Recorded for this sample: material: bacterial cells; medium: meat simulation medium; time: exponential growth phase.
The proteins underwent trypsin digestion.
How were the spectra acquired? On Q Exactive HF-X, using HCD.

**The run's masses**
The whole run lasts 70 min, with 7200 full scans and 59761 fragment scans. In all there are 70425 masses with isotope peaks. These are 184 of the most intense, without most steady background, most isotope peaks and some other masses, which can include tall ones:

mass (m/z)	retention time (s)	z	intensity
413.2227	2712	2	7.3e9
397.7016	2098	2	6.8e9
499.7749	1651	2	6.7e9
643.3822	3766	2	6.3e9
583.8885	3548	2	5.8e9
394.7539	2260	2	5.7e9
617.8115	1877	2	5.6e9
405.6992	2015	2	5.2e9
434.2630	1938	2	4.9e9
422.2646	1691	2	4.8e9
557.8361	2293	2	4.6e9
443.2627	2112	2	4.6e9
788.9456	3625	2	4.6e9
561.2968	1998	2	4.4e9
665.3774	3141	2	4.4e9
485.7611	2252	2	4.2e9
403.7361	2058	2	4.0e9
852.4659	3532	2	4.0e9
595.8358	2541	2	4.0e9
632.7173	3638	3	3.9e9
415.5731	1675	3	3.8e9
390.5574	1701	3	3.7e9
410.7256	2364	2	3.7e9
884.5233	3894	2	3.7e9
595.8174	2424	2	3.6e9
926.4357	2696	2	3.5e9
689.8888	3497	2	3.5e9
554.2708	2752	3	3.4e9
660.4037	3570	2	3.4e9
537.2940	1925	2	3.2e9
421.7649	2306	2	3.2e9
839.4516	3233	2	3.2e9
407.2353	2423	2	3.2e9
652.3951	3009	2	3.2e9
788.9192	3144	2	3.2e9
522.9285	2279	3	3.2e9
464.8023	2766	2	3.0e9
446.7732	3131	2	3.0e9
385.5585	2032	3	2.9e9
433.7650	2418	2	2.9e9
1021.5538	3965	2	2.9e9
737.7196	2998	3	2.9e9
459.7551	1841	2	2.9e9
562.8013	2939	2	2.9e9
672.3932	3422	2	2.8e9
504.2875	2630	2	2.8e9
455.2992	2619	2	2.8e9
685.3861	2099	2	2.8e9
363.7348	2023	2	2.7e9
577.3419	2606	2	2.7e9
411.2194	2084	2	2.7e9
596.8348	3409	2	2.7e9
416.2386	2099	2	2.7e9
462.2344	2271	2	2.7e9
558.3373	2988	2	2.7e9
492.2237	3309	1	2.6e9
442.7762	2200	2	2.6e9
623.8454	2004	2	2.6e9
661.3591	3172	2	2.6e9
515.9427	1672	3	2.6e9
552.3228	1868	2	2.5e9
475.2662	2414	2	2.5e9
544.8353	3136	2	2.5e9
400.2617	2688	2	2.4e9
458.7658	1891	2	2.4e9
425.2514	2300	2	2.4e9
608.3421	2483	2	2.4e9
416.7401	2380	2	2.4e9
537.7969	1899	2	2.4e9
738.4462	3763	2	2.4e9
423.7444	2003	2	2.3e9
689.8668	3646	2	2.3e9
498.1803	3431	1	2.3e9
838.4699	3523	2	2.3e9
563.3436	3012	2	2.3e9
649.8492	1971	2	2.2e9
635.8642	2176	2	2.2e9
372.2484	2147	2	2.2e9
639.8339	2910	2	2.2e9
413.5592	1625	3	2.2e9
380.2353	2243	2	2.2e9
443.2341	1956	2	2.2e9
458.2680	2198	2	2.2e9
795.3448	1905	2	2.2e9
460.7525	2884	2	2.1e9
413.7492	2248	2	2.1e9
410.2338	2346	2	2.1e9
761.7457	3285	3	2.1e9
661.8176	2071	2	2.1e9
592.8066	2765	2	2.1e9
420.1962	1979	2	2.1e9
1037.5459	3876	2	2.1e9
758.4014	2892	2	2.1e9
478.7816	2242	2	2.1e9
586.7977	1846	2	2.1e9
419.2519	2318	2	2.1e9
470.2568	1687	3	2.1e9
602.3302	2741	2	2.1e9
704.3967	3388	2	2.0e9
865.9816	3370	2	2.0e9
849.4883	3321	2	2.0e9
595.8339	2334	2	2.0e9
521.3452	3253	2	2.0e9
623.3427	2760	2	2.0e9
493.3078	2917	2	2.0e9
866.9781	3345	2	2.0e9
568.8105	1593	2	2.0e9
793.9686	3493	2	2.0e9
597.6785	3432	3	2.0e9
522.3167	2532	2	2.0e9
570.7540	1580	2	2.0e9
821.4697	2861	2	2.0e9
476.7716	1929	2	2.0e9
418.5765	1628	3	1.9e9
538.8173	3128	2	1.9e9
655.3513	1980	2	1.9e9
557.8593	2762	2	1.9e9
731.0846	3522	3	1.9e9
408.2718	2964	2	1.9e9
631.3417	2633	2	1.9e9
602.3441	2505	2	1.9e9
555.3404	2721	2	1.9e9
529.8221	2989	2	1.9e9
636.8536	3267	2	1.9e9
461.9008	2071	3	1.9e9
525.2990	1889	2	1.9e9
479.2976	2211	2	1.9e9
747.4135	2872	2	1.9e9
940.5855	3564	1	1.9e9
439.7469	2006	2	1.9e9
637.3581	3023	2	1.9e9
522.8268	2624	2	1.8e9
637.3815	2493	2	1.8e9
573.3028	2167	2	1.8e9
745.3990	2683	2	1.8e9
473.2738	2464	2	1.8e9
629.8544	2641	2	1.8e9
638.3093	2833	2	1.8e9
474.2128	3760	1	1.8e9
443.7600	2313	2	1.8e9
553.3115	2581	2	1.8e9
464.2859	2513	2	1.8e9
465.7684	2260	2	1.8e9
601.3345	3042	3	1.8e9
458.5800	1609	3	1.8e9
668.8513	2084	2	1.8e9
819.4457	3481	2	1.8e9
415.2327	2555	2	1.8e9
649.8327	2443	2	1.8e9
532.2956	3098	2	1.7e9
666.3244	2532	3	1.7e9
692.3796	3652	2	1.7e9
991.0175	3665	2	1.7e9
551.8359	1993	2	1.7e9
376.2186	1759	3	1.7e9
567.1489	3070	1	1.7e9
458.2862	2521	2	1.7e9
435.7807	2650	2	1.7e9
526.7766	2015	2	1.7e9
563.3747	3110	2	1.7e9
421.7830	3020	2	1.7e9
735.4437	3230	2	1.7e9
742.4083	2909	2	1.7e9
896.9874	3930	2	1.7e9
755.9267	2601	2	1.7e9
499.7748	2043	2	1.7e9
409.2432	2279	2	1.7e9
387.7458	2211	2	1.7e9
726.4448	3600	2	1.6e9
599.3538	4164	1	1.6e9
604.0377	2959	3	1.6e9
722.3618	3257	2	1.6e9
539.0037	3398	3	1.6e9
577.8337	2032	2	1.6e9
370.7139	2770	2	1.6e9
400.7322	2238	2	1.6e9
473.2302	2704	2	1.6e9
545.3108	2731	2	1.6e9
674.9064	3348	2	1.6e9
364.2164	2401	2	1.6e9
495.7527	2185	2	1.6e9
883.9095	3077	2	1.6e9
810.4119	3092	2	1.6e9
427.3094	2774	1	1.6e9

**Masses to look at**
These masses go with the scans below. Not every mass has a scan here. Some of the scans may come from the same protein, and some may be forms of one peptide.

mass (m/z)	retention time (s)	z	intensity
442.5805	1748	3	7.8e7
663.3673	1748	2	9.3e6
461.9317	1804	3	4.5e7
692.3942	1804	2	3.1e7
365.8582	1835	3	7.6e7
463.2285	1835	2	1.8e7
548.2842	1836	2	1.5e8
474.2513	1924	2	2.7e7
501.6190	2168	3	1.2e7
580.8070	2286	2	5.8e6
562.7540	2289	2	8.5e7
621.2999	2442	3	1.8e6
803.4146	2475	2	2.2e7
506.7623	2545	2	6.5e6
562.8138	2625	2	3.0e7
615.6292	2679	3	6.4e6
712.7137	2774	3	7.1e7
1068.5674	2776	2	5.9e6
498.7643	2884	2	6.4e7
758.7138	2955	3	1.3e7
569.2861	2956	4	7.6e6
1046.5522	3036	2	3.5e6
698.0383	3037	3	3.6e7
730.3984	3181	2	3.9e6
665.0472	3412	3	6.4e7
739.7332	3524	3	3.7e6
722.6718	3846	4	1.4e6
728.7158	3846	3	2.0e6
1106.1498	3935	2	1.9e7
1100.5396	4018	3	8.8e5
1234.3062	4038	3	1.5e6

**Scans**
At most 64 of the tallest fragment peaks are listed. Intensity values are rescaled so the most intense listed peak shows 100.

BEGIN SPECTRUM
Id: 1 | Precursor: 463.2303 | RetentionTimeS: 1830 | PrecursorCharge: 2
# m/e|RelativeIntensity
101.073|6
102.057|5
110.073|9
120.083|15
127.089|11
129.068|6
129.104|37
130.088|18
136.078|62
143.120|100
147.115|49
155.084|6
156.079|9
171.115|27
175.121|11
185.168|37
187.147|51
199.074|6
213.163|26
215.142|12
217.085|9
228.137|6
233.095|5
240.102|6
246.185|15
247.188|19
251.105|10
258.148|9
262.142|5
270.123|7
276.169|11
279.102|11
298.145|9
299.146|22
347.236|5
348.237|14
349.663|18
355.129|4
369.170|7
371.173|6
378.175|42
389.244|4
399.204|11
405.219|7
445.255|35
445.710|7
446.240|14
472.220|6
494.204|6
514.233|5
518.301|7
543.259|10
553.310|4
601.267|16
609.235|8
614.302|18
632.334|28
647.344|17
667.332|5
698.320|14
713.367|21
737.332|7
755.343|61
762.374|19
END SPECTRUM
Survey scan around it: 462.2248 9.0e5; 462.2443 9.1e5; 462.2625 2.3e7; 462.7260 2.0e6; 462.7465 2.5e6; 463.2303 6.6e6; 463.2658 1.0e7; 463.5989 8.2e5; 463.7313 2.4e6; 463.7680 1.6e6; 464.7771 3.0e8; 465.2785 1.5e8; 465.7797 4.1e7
Peptide call: GIGPSDHDK [99%]
Protein: ABC transporter ATP-binding protein (ykpA, A0A1D2KY73)
Interpreted peaks:
imm. H: 110.07
y1-H2O: 129.10
y1-NH3: 130.09
a2: 143.12
y1: 147.12
b2: 171.12
b3: 228.14
y2: 262.14
y6^2: 349.66
y7-H2O^2: 369.17
y7^2: 378.18
y3: 399.20
y4: 514.23
y5: 601.27
y6: 698.32
y7-H2O: 737.33
y7: 755.34

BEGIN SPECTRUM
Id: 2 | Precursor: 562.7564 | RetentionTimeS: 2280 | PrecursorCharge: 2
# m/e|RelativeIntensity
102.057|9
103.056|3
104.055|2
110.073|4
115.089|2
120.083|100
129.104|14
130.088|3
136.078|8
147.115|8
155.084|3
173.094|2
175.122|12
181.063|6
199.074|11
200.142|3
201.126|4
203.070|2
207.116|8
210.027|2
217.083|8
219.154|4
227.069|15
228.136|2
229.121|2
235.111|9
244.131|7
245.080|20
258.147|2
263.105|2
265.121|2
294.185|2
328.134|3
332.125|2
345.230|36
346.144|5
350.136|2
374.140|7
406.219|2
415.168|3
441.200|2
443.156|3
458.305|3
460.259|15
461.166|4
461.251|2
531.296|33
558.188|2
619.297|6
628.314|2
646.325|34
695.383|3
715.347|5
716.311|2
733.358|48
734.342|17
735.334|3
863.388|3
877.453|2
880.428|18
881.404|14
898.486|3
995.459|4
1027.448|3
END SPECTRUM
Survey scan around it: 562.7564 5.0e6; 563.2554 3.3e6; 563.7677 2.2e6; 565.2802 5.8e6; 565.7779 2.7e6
Peptide call: EDFSDADGLR [99%]
Protein: ABC transporter ATP-binding protein (ykpA, A0A1D2KY73)
Interpreted peaks:
a1: 102.06
imm. F: 120.08
y1: 175.12
internal SD: 203.07
internal FS-CO: 207.12
a2: 217.08
b2-H2O: 227.07
internal FS: 235.11
b2: 245.08
internal DF: 263.11
y3: 345.23
b3-H2O: 374.14
y4: 460.26
y5: 531.30
y6-H2O: 628.31
y6: 646.33
y7-H2O: 715.35
y7: 733.36
y8: 880.43
y9: 995.46

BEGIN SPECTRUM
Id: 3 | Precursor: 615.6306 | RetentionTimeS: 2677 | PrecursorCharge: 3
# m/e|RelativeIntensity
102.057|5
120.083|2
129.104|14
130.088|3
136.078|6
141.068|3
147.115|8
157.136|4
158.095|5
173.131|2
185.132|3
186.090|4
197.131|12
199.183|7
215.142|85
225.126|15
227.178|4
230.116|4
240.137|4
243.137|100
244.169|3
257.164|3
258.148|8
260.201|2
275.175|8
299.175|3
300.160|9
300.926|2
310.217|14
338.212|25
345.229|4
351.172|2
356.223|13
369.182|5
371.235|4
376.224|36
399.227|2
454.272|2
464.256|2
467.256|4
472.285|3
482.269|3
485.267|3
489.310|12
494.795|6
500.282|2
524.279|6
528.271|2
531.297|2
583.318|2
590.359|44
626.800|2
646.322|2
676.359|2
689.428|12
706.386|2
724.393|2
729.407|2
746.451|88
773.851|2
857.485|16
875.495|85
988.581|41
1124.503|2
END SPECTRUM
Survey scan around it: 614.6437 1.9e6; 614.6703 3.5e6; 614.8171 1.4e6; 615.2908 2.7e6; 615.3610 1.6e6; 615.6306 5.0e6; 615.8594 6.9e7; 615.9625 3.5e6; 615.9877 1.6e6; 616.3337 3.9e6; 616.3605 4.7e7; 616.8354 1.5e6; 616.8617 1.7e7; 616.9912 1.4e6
Relative to scan 2, this peptide measures about 720.37 Da heavier. Shared peaks include scan 2's y3, y5 and y6.
Peptide call: NAIYMKEDFSDADGLR [90%]
Protein: ABC transporter ATP-binding protein (ykpA, A0A1D2KY73)
Interpreted peaks:
imm. E: 102.06
imm. F: 120.08
imm. Y: 136.08
a2: 158.10
b2: 186.09
b3: 299.18
y3: 345.23
y5: 531.30
y11^2: 626.80
y6: 646.32
y13^2: 773.85
y10: 1124.50
Further peaks fit a co-eluting peptide: ELIEGVTITQK (2+), giving y1 147.12, b2 243.14, y2 275.18, b3 356.22, y3 376.22, b4 485.27, y4 489.31, y5 590.36, y6 689.43, y7 746.45, y8 875.50, y9 988.58

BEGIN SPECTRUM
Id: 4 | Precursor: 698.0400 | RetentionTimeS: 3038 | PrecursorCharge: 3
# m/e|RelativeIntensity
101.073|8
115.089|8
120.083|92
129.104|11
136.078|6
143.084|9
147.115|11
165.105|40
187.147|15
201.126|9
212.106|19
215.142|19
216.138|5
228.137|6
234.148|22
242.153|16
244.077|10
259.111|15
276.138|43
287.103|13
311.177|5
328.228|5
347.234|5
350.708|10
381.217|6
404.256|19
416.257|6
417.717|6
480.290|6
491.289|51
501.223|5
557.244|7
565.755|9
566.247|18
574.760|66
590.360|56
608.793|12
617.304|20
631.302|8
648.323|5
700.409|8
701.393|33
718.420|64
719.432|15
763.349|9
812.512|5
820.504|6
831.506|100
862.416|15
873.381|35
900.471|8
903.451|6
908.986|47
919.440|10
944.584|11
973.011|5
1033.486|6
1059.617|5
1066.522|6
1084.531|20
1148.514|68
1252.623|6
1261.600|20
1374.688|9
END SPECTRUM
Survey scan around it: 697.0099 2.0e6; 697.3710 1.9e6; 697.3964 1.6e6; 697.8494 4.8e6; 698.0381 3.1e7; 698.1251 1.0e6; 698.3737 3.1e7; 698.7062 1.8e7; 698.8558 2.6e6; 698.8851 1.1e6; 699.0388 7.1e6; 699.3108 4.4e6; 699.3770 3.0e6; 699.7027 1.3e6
Peptide call: FQSDREVGNDILQVSGLSK [99%]
Protein: ABC transporter ATP-binding protein (ykpA, A0A1D2KY73)
Interpreted peaks:
imm. Q: 101.07
imm. F: 120.08
y1-H2O: 129.10
y1: 147.12
internal LS: 201.13
y2-H2O: 216.14
internal QV: 228.14
y2: 234.15
internal LQ: 242.15
b2-NH3: 259.11
b2: 276.14
internal GND: 287.10
y3: 347.23
y7-H2O^2: 350.71
y4: 404.26
y8^2: 416.26
y5: 491.29
b10-H2O^2: 565.76
b10-NH3^2: 566.25
b10^2: 574.76
y6: 590.36
b11^2: 631.30
y7-H2O: 700.41
y7-NH3: 701.39
y7: 718.42
b6: 763.35
y8: 831.51
b7: 862.42
y17-NH3^2: 900.47
y17^2: 908.99
b8: 919.44
y9: 944.58
y18^2: 973.01
b9: 1033.49
y10: 1059.62
b10: 1148.51
b11: 1261.60
b12: 1374.69

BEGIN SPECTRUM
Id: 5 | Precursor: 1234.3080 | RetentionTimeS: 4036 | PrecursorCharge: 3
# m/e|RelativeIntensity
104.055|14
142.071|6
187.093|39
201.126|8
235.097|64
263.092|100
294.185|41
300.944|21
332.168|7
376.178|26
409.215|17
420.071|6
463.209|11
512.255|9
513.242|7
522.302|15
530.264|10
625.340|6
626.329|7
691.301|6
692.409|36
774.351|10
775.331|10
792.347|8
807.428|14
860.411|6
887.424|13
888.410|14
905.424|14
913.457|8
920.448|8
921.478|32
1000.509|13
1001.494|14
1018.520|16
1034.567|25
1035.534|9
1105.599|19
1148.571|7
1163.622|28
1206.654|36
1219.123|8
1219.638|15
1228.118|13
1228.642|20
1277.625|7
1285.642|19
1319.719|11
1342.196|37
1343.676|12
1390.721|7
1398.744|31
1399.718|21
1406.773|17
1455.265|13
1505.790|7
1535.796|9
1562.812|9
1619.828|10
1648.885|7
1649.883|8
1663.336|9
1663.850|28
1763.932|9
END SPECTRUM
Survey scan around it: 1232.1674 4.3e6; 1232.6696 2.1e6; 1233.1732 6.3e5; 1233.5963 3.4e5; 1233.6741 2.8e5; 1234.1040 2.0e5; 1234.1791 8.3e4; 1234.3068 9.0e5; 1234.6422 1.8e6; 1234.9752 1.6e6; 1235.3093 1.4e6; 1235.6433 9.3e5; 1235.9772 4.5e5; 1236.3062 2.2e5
Peptide call: MMLSGGNTLILDEPTNHLDLESITALNDGLLDFK [99%]
Protein: ABC transporter ATP-binding protein (ykpA, A0A1D2KY73)
Interpreted peaks:
imm. M: 104.06
internal LS: 201.13
a2: 235.10
b2: 263.09
y2: 294.19
internal MLS: 332.17
b3: 376.18
y3: 409.22
b4: 463.21
y4: 522.30
b7: 691.30
y6: 692.41
b8-H2O: 774.35
b8-NH3: 775.33
b8: 792.35
y7: 807.43
b9-H2O: 887.42
b9-NH3: 888.41
b9: 905.42
y8: 921.48
b10-H2O: 1000.51
b10-NH3: 1001.49
b10: 1018.52
y9: 1034.57
y10: 1105.60
y21^2: 1163.62
y11: 1206.65
y22-H2O^2: 1219.12
y22-NH3^2: 1219.64
y22^2: 1228.12
p-NH3^3: 1228.64
y23^2: 1285.64
y12: 1319.72
y24^2: 1342.20
b26^2: 1390.72
y25^2: 1398.74
y13: 1406.77
y26^2: 1455.27
y27^2: 1505.79
y14: 1535.80
y28^2: 1562.81
y30^2: 1619.83
y15: 1648.89
y15+i: 1649.88
y31^2: 1663.34
y31^2+i: 1663.85
y16: 1763.93

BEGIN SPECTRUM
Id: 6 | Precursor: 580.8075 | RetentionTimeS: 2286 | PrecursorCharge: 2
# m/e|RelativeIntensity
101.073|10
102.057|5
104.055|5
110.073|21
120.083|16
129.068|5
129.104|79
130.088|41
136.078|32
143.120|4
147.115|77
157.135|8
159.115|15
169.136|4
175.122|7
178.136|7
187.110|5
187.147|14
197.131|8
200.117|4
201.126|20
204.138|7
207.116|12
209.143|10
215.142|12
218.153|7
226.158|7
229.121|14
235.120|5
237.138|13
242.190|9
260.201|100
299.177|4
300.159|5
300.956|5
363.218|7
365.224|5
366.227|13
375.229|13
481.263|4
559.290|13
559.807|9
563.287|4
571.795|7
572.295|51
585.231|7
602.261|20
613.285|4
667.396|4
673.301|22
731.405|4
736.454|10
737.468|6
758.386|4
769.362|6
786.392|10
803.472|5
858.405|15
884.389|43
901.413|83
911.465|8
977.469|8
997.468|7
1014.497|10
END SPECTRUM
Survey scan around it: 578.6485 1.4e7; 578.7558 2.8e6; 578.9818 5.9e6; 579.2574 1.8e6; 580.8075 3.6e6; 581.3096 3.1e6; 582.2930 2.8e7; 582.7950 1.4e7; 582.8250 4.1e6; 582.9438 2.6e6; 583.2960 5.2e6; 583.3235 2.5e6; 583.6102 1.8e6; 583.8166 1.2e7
Peptide call: TVGYDHIDLK [99%]
Protein: Lactate dehydrogenase (KII88_08570, A0AB35G126, Leuconostoc gelidum)
Interpreted peaks:
imm. H: 110.07
y1-H2O: 129.10
y1-NH3: 130.09
imm. Y: 136.08
y1: 147.12
b2: 201.13
internal ID: 229.12
y2-H2O: 242.19
y2: 260.20
y3: 375.23
p-H2O^2: 571.80
p-NH3^2: 572.30
b6: 673.30
b7: 786.39
b8: 901.41
b9: 1014.50

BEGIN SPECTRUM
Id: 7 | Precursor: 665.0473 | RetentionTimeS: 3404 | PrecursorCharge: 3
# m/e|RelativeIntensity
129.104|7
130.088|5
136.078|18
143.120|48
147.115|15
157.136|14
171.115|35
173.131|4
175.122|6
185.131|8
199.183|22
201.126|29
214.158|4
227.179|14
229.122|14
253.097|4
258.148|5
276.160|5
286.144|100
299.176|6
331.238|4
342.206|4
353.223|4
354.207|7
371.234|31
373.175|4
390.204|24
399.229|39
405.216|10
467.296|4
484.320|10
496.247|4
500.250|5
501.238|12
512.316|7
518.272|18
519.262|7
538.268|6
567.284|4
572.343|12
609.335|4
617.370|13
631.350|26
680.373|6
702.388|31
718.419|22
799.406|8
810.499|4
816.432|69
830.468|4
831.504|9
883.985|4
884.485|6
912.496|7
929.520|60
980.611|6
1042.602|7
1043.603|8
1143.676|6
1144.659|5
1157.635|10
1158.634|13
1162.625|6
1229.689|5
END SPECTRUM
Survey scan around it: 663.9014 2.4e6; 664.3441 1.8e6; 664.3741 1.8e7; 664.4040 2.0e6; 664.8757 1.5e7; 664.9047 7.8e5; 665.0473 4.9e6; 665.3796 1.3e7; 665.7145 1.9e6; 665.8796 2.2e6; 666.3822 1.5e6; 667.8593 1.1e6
Peptide call: LLATIHDPETALTVLTER [90%]
Protein: Porphobilinogen deaminase (hemC, A0A1D2LKC4)
Interpreted peaks:
y1: 175.12
a2: 199.18
b2: 227.18
y3: 405.22
y5: 617.37
y6: 718.42
y7: 831.50
y16^2: 883.99
y16^2+i: 884.49
b11: 1162.63
y11: 1229.69
Further peaks fit a co-eluting peptide: GLDILNALQNEK (2+), giving y1 147.12, b2 171.12, y2 276.16, b3 286.14, y3 390.20, b4 399.23, b5 512.32, y5 631.35, y6 702.39, y7 816.43, y8 929.52, y9 1042.60, y10 1157.64

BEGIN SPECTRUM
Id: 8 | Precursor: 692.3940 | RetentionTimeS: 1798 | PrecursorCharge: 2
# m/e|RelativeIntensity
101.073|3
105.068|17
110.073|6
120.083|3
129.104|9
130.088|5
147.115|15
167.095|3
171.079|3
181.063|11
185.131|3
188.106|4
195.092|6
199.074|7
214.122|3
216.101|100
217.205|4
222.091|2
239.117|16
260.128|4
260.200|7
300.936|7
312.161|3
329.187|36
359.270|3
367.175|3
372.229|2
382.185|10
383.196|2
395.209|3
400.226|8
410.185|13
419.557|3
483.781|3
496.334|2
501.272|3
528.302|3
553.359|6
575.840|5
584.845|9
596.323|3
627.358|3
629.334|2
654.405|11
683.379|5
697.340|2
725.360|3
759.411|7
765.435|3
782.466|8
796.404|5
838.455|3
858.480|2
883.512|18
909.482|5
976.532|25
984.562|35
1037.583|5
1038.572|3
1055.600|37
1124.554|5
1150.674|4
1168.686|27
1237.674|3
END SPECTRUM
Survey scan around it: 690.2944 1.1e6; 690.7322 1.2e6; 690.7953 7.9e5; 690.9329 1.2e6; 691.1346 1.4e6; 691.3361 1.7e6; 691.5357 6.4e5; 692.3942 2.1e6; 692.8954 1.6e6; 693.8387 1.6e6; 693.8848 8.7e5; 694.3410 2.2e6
Peptide call: SQLATTQTGHVIK [99%]
Protein: Porphobilinogen deaminase (hemC, A0A1D2LKC4)
Interpreted peaks:
imm. Q: 101.07
imm. H: 110.07
y1-H2O: 129.10
y1-NH3: 130.09
y1: 147.12
internal GH-CO: 167.10
internal LA: 185.13
a2: 188.11
internal GH: 195.09
b2-NH3: 199.07
b2: 216.10
y2: 260.20
b3-NH3: 312.16
b3: 329.19
y3: 359.27
a4: 372.23
b4-NH3: 383.20
internal TGHV: 395.21
b4: 400.23
y9-H2O^2: 483.78
y4: 496.33
b5: 501.27
y10^2: 528.30
y5: 553.36
y11-H2O^2: 575.84
y11^2: 584.85
y6: 654.41
y7-NH3: 765.44
y7: 782.47
y8: 883.51
y9: 984.56
y10-H2O: 1037.58
y10-NH3: 1038.57
y10: 1055.60
y11-H2O: 1150.67
y11: 1168.69
b12: 1237.67

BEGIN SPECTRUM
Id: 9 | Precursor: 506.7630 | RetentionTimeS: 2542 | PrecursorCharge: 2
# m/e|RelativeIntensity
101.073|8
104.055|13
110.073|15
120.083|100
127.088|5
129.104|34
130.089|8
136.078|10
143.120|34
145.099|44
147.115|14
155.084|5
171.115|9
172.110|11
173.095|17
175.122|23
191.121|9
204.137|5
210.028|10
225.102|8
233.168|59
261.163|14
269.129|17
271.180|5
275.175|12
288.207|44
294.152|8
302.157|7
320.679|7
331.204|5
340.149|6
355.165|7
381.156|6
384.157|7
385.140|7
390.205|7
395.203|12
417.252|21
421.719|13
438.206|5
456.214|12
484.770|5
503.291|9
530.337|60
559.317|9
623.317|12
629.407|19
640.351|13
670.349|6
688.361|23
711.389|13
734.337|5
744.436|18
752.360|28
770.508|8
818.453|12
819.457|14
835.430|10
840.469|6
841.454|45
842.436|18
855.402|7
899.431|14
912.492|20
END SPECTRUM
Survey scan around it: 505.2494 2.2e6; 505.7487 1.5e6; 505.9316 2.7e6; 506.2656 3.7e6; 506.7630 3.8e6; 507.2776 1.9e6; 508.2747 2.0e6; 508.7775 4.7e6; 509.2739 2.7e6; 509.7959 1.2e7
Peptide call: LFEDITM(ox)K [99%]
Protein: ABC transporter ATP-binding protein (ykpA, A0A1D2KY73)
Interpreted peaks:
imm. M: 104.06
imm. F: 120.08
y1-H2O: 129.10
y1-NH3: 130.09
y1: 147.12
a2: 233.17
b2: 261.16
y2: 294.15
y3-CH4SO: 331.20
b3: 390.21
y3: 395.20
y5-CH4SO: 559.32
y5: 623.32
y6-CH4SO: 688.36
y6: 752.36
y7-CH4SO: 835.43
y7: 899.43

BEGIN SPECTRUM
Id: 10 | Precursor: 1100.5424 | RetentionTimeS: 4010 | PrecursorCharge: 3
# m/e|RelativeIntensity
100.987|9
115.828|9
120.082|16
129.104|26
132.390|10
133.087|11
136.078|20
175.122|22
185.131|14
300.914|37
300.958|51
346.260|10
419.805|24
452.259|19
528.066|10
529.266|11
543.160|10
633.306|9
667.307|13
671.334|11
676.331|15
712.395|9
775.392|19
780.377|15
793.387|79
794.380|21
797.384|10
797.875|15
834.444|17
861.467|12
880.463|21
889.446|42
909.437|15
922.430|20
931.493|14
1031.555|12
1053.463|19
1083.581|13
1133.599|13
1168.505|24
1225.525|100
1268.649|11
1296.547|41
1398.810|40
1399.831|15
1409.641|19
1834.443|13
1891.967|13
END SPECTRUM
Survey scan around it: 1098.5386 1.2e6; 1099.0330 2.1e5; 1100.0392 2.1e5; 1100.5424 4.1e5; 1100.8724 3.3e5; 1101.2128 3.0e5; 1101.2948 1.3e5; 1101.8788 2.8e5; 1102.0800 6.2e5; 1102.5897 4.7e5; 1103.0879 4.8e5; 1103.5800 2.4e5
Peptide call: DDKVAFVGNDSSSSALLAILAGDMEPDEGTFK [90%]
Protein: ABC transporter ATP-binding protein (ykpA, A0A1D2KY73)
Interpreted peaks:
imm. F: 120.08
y1-H2O: 129.10
internal AL: 185.13
y4: 452.26
b5: 529.27
b6: 676.33
b7: 775.39
y7: 793.39
b16^2: 797.38
b18^2: 889.45
y8: 922.43
y9: 1053.46
y10: 1168.51
y11: 1225.53
y12: 1296.55
b14: 1409.64

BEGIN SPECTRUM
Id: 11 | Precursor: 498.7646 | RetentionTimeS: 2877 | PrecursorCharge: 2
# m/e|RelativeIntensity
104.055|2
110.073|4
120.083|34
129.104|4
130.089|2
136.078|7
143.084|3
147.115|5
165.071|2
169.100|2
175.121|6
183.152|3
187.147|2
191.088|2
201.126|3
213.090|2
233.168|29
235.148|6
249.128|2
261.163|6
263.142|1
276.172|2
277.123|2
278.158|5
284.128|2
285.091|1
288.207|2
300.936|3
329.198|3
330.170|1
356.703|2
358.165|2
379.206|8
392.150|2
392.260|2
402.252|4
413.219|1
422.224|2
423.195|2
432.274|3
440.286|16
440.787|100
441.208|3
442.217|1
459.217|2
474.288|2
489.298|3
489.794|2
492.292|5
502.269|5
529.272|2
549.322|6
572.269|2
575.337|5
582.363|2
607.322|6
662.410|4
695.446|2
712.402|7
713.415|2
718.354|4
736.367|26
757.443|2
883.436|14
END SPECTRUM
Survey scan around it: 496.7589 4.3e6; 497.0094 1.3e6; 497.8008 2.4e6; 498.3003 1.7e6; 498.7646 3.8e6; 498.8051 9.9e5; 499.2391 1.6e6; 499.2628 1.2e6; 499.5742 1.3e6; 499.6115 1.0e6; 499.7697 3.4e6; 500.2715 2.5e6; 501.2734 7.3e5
Relative to scan 9, this peptide measures about 16.00 Da lighter. The peaks in common include scan 9's b2 and y1. Shifted by that mass: scan 9's y2 to 278.16, y3 to 379.21, y5 to 607.32, y6 to 736.37, y7 to 883.44.
Peptide call: LFEDITMK [99%]
Protein: ABC transporter ATP-binding protein (ykpA, A0A1D2KY73)
Interpreted peaks:
imm. M: 104.06
imm. F: 120.08
y1-H2O: 129.10
y1-NH3: 130.09
y1: 147.12
a2: 233.17
b2: 261.16
y2: 278.16
internal DIT: 330.17
internal EDI: 358.17
y3: 379.21
internal FED: 392.15
y7^2: 442.22
internal EDIT: 459.22
y4: 492.29
y5: 607.32
y6-H2O: 718.35
y6: 736.37
y7: 883.44

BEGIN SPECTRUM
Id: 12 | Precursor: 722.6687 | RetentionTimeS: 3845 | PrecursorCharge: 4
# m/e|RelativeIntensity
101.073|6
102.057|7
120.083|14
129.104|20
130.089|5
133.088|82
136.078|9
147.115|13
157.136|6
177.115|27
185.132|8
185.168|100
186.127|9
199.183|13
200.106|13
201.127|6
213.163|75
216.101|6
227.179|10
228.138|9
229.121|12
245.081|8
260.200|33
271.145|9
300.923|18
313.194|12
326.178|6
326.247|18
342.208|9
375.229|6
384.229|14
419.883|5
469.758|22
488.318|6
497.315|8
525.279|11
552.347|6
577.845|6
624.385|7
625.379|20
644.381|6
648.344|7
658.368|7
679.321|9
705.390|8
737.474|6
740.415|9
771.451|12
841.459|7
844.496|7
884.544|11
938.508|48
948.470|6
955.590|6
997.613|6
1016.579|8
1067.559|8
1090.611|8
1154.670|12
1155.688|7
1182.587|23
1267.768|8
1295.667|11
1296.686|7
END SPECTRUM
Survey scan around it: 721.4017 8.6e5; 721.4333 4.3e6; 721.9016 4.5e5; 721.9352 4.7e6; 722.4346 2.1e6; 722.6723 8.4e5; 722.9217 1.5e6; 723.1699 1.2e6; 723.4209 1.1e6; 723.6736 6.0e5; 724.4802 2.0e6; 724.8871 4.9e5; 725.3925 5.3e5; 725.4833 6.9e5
Peptide call: VLLAQALFGKPDILLLDEPTN(deam)HLDLK [90%]
Protein: ABC transporter ATP-binding protein (ykpA, A0A1D2KY73)
Interpreted peaks:
imm. Q: 101.07
imm. E: 102.06
imm. F: 120.08
y1-H2O: 129.10
y1-NH3: 130.09
y1: 147.12
internal LA-CO: 157.14
internal LA: 185.13
a2: 185.17
internal GK: 186.13
internal LL-CO: 199.18
internal AQ: 200.11
internal DI-CO: 201.13
b2: 213.16
internal LL: 227.18
internal DI: 229.12
internal DE: 245.08
y2: 260.20
internal AQA: 271.15
y5^2: 313.19
internal PDI: 326.18
b3: 326.25
internal DIL: 342.21
y3: 375.23
internal LAQA: 384.23
y8^2: 469.76
y4: 488.32
y9-H2O^2: 525.28
internal PDILL: 552.35
y5: 625.38
y7: 841.46
y8: 938.51
y9: 1067.56
y10: 1182.59
y11: 1295.67

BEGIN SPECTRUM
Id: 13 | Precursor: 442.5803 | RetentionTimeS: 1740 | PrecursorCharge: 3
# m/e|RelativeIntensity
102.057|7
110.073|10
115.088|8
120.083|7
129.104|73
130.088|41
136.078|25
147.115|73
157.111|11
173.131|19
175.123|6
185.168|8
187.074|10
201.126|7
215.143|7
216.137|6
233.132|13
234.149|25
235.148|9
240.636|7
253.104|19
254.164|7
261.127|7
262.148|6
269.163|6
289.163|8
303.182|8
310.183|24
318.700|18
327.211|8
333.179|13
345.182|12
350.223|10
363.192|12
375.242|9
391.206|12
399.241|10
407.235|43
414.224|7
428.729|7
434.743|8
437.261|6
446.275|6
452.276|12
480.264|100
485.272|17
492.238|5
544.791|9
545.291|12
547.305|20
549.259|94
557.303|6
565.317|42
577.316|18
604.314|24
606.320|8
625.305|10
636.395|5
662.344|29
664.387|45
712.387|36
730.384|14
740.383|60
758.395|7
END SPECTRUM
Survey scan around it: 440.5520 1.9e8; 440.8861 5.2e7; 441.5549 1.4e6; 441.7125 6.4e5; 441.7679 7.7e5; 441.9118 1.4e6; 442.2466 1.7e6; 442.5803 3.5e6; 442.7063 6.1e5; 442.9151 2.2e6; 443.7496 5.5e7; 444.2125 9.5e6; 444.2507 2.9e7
Peptide call: VIHSQVIGEESK [99%]
Protein: Porphobilinogen deaminase (hemC, A0A1D2LKC4)
Interpreted peaks:
imm. E: 102.06
imm. H: 110.07
y1-H2O: 129.10
y1-NH3: 130.09
y1: 147.12
a2: 185.17
y2-H2O: 216.14
y2: 234.15
y3-H2O: 345.18
b3: 350.22
y3: 363.19
b4: 437.26
y4: 492.24
b5-H2O: 547.31
y5: 549.26
b5: 565.32
a6: 636.40
y6: 662.34
b6: 664.39

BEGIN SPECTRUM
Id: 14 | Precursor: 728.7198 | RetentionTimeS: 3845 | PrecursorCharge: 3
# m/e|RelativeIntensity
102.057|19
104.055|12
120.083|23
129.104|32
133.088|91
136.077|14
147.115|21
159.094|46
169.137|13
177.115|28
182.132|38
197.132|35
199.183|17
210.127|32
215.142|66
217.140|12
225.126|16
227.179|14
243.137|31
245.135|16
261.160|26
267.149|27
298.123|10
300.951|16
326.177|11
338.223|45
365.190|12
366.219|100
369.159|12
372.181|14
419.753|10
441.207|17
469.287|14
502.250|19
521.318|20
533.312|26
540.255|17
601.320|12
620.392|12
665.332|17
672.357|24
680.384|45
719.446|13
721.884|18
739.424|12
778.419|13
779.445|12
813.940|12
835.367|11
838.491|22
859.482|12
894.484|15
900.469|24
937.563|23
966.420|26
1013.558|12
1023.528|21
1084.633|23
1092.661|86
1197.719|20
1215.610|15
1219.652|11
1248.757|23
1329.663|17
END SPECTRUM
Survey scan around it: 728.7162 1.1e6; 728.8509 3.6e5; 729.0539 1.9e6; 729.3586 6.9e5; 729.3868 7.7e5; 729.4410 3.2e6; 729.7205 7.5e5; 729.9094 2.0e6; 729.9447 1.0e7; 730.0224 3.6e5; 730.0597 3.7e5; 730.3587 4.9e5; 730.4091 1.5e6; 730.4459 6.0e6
Peptide call: EIEWALLNSDIDIAVHSMK [99%]
Protein: Porphobilinogen deaminase (hemC, A0A1D2LKC4)
Interpreted peaks:
a1: 102.06
imm. M: 104.06
y1-H2O: 129.10
y1: 147.12
imm. W: 159.09
a2: 215.14
b2-H2O: 225.13
b2: 243.14
y3: 365.19
b3: 372.18
y4: 502.25
b4-H2O: 540.26
y5: 601.32
y12^2: 665.33
y6: 672.36
y13^2: 721.88
y14^2: 778.42
y15^2: 813.94
y8: 900.47
y9: 1013.56
y11: 1215.61
y12: 1329.66

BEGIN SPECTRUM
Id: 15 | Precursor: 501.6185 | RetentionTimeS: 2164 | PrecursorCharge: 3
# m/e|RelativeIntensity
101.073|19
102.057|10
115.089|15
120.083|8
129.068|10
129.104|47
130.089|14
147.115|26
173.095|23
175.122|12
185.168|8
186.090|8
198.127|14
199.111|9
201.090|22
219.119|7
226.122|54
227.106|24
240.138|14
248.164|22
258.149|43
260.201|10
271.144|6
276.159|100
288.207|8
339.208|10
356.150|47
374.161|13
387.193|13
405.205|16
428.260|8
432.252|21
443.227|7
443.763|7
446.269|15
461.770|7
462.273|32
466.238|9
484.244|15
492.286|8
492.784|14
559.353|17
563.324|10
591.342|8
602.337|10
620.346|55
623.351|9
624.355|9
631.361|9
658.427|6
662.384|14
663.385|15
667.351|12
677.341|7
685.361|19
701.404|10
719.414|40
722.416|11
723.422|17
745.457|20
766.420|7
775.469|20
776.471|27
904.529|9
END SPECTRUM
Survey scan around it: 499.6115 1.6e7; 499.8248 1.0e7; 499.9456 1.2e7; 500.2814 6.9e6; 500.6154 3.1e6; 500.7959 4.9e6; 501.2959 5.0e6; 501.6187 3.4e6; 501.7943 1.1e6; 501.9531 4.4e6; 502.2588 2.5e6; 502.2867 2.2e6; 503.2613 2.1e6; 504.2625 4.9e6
Peptide call: ELKENAVVGTSSLR [95%]
Protein: Porphobilinogen deaminase (hemC, A0A1D2LKC4)
Interpreted peaks:
a1: 102.06
y1: 175.12
y2: 288.21
y4: 462.27
y5: 563.32
y6-H2O: 602.34
y6: 620.35
b6-H2O: 667.35
b6: 685.36
y7-H2O: 701.40
y7: 719.41
b7-H2O: 766.42

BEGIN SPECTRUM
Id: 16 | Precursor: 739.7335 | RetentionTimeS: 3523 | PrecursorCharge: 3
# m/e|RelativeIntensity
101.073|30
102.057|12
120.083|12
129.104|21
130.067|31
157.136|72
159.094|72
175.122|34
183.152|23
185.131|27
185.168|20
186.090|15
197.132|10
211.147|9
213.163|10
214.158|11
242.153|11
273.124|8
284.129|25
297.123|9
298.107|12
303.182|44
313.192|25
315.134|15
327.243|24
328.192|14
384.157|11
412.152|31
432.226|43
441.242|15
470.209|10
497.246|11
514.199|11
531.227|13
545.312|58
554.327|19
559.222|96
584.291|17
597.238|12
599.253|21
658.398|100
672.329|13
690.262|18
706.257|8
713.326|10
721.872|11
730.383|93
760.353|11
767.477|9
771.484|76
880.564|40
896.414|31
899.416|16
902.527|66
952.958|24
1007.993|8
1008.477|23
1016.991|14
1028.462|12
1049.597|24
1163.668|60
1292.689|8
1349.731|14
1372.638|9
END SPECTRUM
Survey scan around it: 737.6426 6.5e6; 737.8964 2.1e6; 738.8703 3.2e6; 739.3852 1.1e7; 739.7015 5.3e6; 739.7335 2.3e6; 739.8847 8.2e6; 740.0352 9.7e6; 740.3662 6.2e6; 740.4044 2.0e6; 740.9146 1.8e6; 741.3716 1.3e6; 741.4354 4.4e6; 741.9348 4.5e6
Peptide call: none found

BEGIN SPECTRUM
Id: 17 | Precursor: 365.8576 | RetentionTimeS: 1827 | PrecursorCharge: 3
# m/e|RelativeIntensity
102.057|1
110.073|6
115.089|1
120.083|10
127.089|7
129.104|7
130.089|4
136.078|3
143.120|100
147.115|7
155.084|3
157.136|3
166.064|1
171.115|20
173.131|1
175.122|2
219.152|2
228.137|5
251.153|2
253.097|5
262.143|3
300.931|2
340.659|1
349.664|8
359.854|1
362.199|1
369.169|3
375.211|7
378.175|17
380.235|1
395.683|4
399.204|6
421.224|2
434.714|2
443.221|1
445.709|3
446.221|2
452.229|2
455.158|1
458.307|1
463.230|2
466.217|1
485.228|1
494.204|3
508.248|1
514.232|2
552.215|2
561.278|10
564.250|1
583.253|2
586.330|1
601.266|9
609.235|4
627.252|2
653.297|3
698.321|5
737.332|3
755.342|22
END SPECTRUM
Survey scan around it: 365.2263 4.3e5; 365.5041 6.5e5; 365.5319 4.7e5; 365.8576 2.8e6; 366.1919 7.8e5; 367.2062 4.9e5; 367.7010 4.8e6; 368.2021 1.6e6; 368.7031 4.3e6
Relative to scan 1, the neutral mass is about 170.10 Da heavier. The two peak together, so the shorter may have broken off the longer in the ion source. The peaks in common include that scan's y2, y3, y4, y5, y6, y6^2, y7 and y7^2.
Peptide call: GLGIGPSDHDK [99%]
Protein: ABC transporter ATP-binding protein (ykpA, A0A1D2KY73)
Interpreted peaks:
imm. H: 110.07
internal GP-CO: 127.09
y1-H2O: 129.10
y1-NH3: 130.09
a2: 143.12
y1: 147.12
internal GP: 155.08
b2: 171.12
b3: 228.14
internal DH: 253.10
y2: 262.14
y6-H2O^2: 340.66
y6^2: 349.66
p-H2O^3: 359.85
y7-H2O^2: 369.17
y7^2: 378.18
b5-H2O: 380.24
y3: 399.20
y8^2: 434.71
internal SDHD: 455.16
y9^2: 463.23
y4: 514.23
internal PSDHD: 552.22
y5-H2O: 583.25
y5: 601.27
y6: 698.32
y7-H2O: 737.33
y7: 755.34

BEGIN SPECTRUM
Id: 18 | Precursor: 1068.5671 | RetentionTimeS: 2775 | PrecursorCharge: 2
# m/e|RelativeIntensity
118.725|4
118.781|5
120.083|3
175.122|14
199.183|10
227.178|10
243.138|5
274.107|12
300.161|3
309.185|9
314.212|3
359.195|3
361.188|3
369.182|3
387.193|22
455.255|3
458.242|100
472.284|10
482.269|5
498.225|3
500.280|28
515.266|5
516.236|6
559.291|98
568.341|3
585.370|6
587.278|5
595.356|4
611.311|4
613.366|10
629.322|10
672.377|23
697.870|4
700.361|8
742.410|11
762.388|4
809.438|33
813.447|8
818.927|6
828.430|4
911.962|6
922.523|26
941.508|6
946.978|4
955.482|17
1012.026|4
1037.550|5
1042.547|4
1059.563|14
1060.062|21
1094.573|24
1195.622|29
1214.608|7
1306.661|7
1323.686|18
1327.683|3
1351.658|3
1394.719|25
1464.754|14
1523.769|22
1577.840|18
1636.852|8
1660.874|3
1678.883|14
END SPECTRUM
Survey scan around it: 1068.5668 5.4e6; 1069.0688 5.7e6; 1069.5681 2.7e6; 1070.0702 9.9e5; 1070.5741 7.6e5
Peptide call: ILSGEIEAQTGDIHITPGER [99%]
Protein: ABC transporter ATP-binding protein (ykpA, A0A1D2KY73)
Interpreted peaks:
y1: 175.12
a2: 199.18
b2: 227.18
internal EI: 243.14
internal SGE: 274.11
internal GEI: 300.16
b3: 314.21
y3: 361.19
internal LSGE: 387.19
y4: 458.24
a5: 472.28
b5-H2O: 482.27
b5: 500.28
y5: 559.29
a6: 585.37
b6-H2O: 595.36
b6: 613.37
y6: 672.38
y13^2: 697.87
b7: 742.41
y14^2: 762.39
y7: 809.44
b8: 813.45
y15^2: 818.93
y17^2: 911.96
y8: 922.52
b9: 941.51
y18^2: 955.48
y19^2: 1012.03
y9: 1037.55
b10: 1042.55
p-H2O^2: 1059.56
p-NH3^2: 1060.06
y10: 1094.57
y11: 1195.62
b12: 1214.61
y12-NH3: 1306.66
y12: 1323.69
b13: 1327.68
y13: 1394.72
b14: 1464.75
y14: 1523.77
b15: 1577.84
y15: 1636.85
b16-H2O: 1660.87
b16: 1678.88

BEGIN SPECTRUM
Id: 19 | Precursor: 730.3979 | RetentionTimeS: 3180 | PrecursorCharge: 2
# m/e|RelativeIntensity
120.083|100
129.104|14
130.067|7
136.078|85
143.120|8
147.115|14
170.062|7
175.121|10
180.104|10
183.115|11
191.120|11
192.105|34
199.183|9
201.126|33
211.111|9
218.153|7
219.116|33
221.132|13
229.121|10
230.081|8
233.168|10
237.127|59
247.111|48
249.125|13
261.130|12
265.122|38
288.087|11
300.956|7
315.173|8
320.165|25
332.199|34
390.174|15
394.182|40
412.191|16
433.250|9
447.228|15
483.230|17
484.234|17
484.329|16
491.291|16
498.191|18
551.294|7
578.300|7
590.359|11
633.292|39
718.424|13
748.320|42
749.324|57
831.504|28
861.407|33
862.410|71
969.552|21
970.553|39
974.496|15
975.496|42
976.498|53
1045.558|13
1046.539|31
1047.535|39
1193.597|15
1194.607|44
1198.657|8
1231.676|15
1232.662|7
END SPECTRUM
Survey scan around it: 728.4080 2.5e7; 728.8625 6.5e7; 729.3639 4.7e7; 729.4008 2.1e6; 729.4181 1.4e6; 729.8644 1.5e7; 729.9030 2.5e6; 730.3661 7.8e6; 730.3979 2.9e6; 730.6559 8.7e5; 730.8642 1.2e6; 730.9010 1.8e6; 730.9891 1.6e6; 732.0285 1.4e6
Against scan 4, this peptide measures about 632.32 Da lighter. Shared peaks include scan 4's y1, y5, y6, y7 and y8.
Peptide call: EVGN(deam)DILQVSGLSK [90%]
Protein: ABC transporter ATP-binding protein (ykpA, A0A1D2KY73)
Interpreted peaks:
y1-H2O: 129.10
y1: 147.12
a2: 201.13
b2-H2O: 211.11
b2: 229.12
y5: 491.29
b5-H2O: 498.19
y6: 590.36
y7: 718.42
y8: 831.50
y12: 1231.68

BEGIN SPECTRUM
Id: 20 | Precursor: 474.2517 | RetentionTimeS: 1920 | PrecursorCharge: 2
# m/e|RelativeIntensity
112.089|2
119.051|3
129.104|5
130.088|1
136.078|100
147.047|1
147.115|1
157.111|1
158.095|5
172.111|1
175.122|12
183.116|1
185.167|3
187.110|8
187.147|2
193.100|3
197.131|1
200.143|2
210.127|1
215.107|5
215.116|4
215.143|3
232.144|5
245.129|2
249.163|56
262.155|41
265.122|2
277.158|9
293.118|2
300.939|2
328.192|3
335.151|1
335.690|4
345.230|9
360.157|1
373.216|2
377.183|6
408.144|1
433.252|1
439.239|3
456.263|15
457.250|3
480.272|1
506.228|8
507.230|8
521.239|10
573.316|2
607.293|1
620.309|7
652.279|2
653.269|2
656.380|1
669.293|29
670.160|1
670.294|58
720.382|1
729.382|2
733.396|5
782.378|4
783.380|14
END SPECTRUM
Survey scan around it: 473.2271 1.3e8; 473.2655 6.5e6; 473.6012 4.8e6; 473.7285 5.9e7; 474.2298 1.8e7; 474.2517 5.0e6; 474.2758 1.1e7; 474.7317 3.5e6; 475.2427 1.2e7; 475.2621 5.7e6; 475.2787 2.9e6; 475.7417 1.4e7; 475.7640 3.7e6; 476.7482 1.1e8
Peptide call: DVLVSSDGR [90%]
Protein: Porphobilinogen deaminase (hemC, A0A1D2LKC4)
Interpreted peaks:
imm. R-NH3: 112.09
y1-H2O: 157.11
y1-NH3: 158.10
y1: 175.12
a2: 187.11
b2: 215.11
y2-NH3: 215.12
y2: 232.14
b3: 328.19
y5: 521.24
y6: 620.31
y7: 733.40
Further peaks fit a co-eluting peptide: YLYEDSR (2+), giving y2 262.16, b2 277.16, y3 377.18, y4 506.23, y5 669.29, y6 782.38

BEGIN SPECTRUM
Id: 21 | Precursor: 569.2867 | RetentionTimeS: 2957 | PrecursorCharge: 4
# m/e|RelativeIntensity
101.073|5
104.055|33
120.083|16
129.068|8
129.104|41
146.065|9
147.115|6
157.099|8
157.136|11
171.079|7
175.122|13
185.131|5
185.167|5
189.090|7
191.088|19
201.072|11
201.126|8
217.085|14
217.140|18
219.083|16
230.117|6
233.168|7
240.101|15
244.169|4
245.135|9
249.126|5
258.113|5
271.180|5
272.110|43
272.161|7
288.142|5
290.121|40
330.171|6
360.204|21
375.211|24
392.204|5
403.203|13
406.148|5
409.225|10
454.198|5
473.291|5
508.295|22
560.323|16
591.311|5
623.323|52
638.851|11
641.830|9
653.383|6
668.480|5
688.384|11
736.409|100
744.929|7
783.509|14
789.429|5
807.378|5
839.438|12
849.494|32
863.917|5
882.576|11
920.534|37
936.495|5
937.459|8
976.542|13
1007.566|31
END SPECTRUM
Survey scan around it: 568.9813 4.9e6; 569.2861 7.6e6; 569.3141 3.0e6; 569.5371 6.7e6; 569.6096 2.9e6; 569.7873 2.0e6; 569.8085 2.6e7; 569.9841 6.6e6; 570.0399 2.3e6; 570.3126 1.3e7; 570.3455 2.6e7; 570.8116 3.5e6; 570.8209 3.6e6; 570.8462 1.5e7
Peptide call: GVMLFIC(cam)HDHQFTQSLANR [99%]
Protein: ABC transporter ATP-binding protein (ykpA, A0A1D2KY73)
Interpreted peaks:
imm. Q: 101.07
imm. M: 104.06
imm. F: 120.08
a2: 129.10
b2: 157.10
y1: 175.12
b3: 288.14
y3: 360.20
internal MLF: 392.20
y4: 473.29
y5: 560.32
y6: 688.38
y7: 789.43
y13^2: 807.38
y14^2: 863.92
y8: 936.50
y15^2: 937.46
Further peaks fit a co-eluting peptide: MSAIIDVYAR (2+), giving b2 219.08, b3 290.12, b4 403.20, y3 409.23, y4 508.30, y5 623.32, y6 736.41, y7 849.49, y8 920.53, y9 1007.57

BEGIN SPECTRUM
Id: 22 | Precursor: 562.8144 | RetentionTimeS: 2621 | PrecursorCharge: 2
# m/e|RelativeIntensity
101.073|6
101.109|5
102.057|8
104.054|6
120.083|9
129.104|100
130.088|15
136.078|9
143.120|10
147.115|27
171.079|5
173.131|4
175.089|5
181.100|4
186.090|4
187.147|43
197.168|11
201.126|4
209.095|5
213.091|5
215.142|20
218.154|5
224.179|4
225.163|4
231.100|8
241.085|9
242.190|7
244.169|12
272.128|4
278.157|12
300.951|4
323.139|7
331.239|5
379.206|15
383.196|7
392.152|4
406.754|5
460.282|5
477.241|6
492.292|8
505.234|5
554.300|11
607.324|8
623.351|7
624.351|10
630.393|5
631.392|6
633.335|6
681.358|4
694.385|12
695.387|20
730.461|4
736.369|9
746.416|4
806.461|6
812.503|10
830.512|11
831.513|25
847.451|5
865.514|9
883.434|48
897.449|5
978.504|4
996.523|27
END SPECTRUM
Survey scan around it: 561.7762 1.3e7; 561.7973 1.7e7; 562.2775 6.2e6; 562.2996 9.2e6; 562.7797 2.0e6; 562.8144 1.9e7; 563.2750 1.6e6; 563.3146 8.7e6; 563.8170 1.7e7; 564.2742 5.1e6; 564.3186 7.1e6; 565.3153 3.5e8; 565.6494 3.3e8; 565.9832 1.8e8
Against scan 11, this peptide measures about 128.10 Da heavier. Shared peaks include that scan's y1, y2, y3, y4, y5, y6 and y7.
Peptide call: KLFEDITMK [99%]
Protein: ABC transporter ATP-binding protein (ykpA, A0A1D2KY73)
Interpreted peaks:
a1: 101.11
imm. E: 102.06
imm. M: 104.05
imm. F: 120.08
y1-H2O: 129.10
y1-NH3: 130.09
y1: 147.12
b2-H2O: 224.18
b2-NH3: 225.16
b2: 242.19
y2: 278.16
y3: 379.21
internal FED: 392.15
y4: 492.29
internal LFED: 505.23
p-NH3^2: 554.30
y5: 607.32
b5: 633.34
y6: 736.37
b6: 746.42
y7: 883.43
b8: 978.50
y8: 996.52

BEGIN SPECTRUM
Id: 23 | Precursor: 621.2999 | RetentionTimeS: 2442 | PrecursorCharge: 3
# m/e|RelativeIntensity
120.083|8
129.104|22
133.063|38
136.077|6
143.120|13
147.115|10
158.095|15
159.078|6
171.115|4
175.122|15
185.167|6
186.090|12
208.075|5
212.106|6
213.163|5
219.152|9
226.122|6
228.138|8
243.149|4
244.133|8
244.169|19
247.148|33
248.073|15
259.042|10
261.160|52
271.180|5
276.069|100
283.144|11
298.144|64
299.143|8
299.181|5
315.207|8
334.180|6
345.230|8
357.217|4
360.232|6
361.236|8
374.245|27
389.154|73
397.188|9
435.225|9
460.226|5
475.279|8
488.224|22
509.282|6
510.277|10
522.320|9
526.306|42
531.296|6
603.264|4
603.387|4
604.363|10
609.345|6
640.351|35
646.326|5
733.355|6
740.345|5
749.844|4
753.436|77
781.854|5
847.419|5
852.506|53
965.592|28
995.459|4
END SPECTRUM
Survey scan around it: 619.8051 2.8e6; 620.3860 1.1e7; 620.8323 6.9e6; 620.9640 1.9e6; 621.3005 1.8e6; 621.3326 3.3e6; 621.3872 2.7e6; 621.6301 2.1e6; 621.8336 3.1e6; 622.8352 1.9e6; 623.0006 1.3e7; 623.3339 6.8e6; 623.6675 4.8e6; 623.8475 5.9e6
Peptide call: NAIYM(ox)KEDFSDADGLR selected as M+1 [90%]
Protein: ABC transporter ATP-binding protein (ykpA, A0A1D2KY73)
Interpreted peaks:
imm. F: 120.08
imm. Y: 136.08
a2: 158.10
y1: 175.12
b2: 186.09
a3: 271.18
y3: 345.23
y5: 531.30
y6: 646.33
y7: 733.36
y13^2: 781.85
y9: 995.46

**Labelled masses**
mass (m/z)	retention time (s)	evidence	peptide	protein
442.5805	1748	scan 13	VIHSQVIGEESK	hemC
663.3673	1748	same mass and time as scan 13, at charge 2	VIHSQVIGEESK	hemC
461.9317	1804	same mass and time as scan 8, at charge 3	SQLATTQTGHVIK	hemC
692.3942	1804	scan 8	SQLATTQTGHVIK	hemC
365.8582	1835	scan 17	GLGIGPSDHDK	ykpA
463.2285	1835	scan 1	GIGPSDHDK	ykpA
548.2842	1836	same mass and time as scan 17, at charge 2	GLGIGPSDHDK	ykpA
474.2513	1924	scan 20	DVLVSSDGR	hemC
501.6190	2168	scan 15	ELKENAVVGTSSLR	hemC
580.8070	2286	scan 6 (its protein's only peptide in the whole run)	TVGYDHIDLK	Lactate dehydrogenase (A0AB35G126) (rests on one peptide)
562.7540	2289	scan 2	EDFSDADGLR	ykpA
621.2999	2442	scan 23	NAIYM(ox)KEDFSDADGLR selected as M+1	ykpA
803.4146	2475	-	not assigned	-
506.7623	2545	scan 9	LFEDITM(ox)K	ykpA
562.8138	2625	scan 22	KLFEDITMK	ykpA
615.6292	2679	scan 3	NAIYMKEDFSDADGLR	ykpA
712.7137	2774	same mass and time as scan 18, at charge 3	ILSGEIEAQTGDIHITPGER	ykpA
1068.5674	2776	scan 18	ILSGEIEAQTGDIHITPGER	ykpA
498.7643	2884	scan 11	LFEDITMK	ykpA
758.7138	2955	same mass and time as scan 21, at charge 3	GVMLFIC(cam)HDHQFTQSLANR	ykpA
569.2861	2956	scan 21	GVMLFIC(cam)HDHQFTQSLANR	ykpA
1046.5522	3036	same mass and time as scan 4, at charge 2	FQSDREVGNDILQVSGLSK	ykpA
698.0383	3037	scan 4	FQSDREVGNDILQVSGLSK	ykpA
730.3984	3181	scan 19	EVGN(deam)DILQVSGLSK	ykpA
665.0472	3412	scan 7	LLATIHDPETALTVLTER	hemC
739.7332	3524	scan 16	not assigned	-
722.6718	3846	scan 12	VLLAQALFGKPDILLLDEPTN(deam)HLDLK	ykpA
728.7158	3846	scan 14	EIEWALLNSDIDIAVHSMK	hemC
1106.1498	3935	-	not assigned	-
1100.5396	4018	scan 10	DDKVAFVGNDSSSSALLAILAGDMEPDEGTFK	ykpA
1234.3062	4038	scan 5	MMLSGGNTLILDEPTNHLDLESITALNDGLLDFK	ykpA

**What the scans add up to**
- Scans 1, 2, 3, 4, 5, 9, 10, 11, 12, 17, 18, 19, 21, 22 and 23: 13 peptides of ABC transporter ATP-binding protein (ykpA, A0A1D2KY73). These scans cover residues 16-24, 47-66, 101-116, 142-152, 165-190, 310-328, 346-377 and 453-505 of its 529 residues.
- Scans 7, 8, 13, 14, 15 and 20: 6 peptides of Porphobilinogen deaminase (hemC, A0A1D2LKC4). These scans cover residues 12-24, 64-82, 105-113, 117-130, 215-232 and 271-282 of its 308 residues.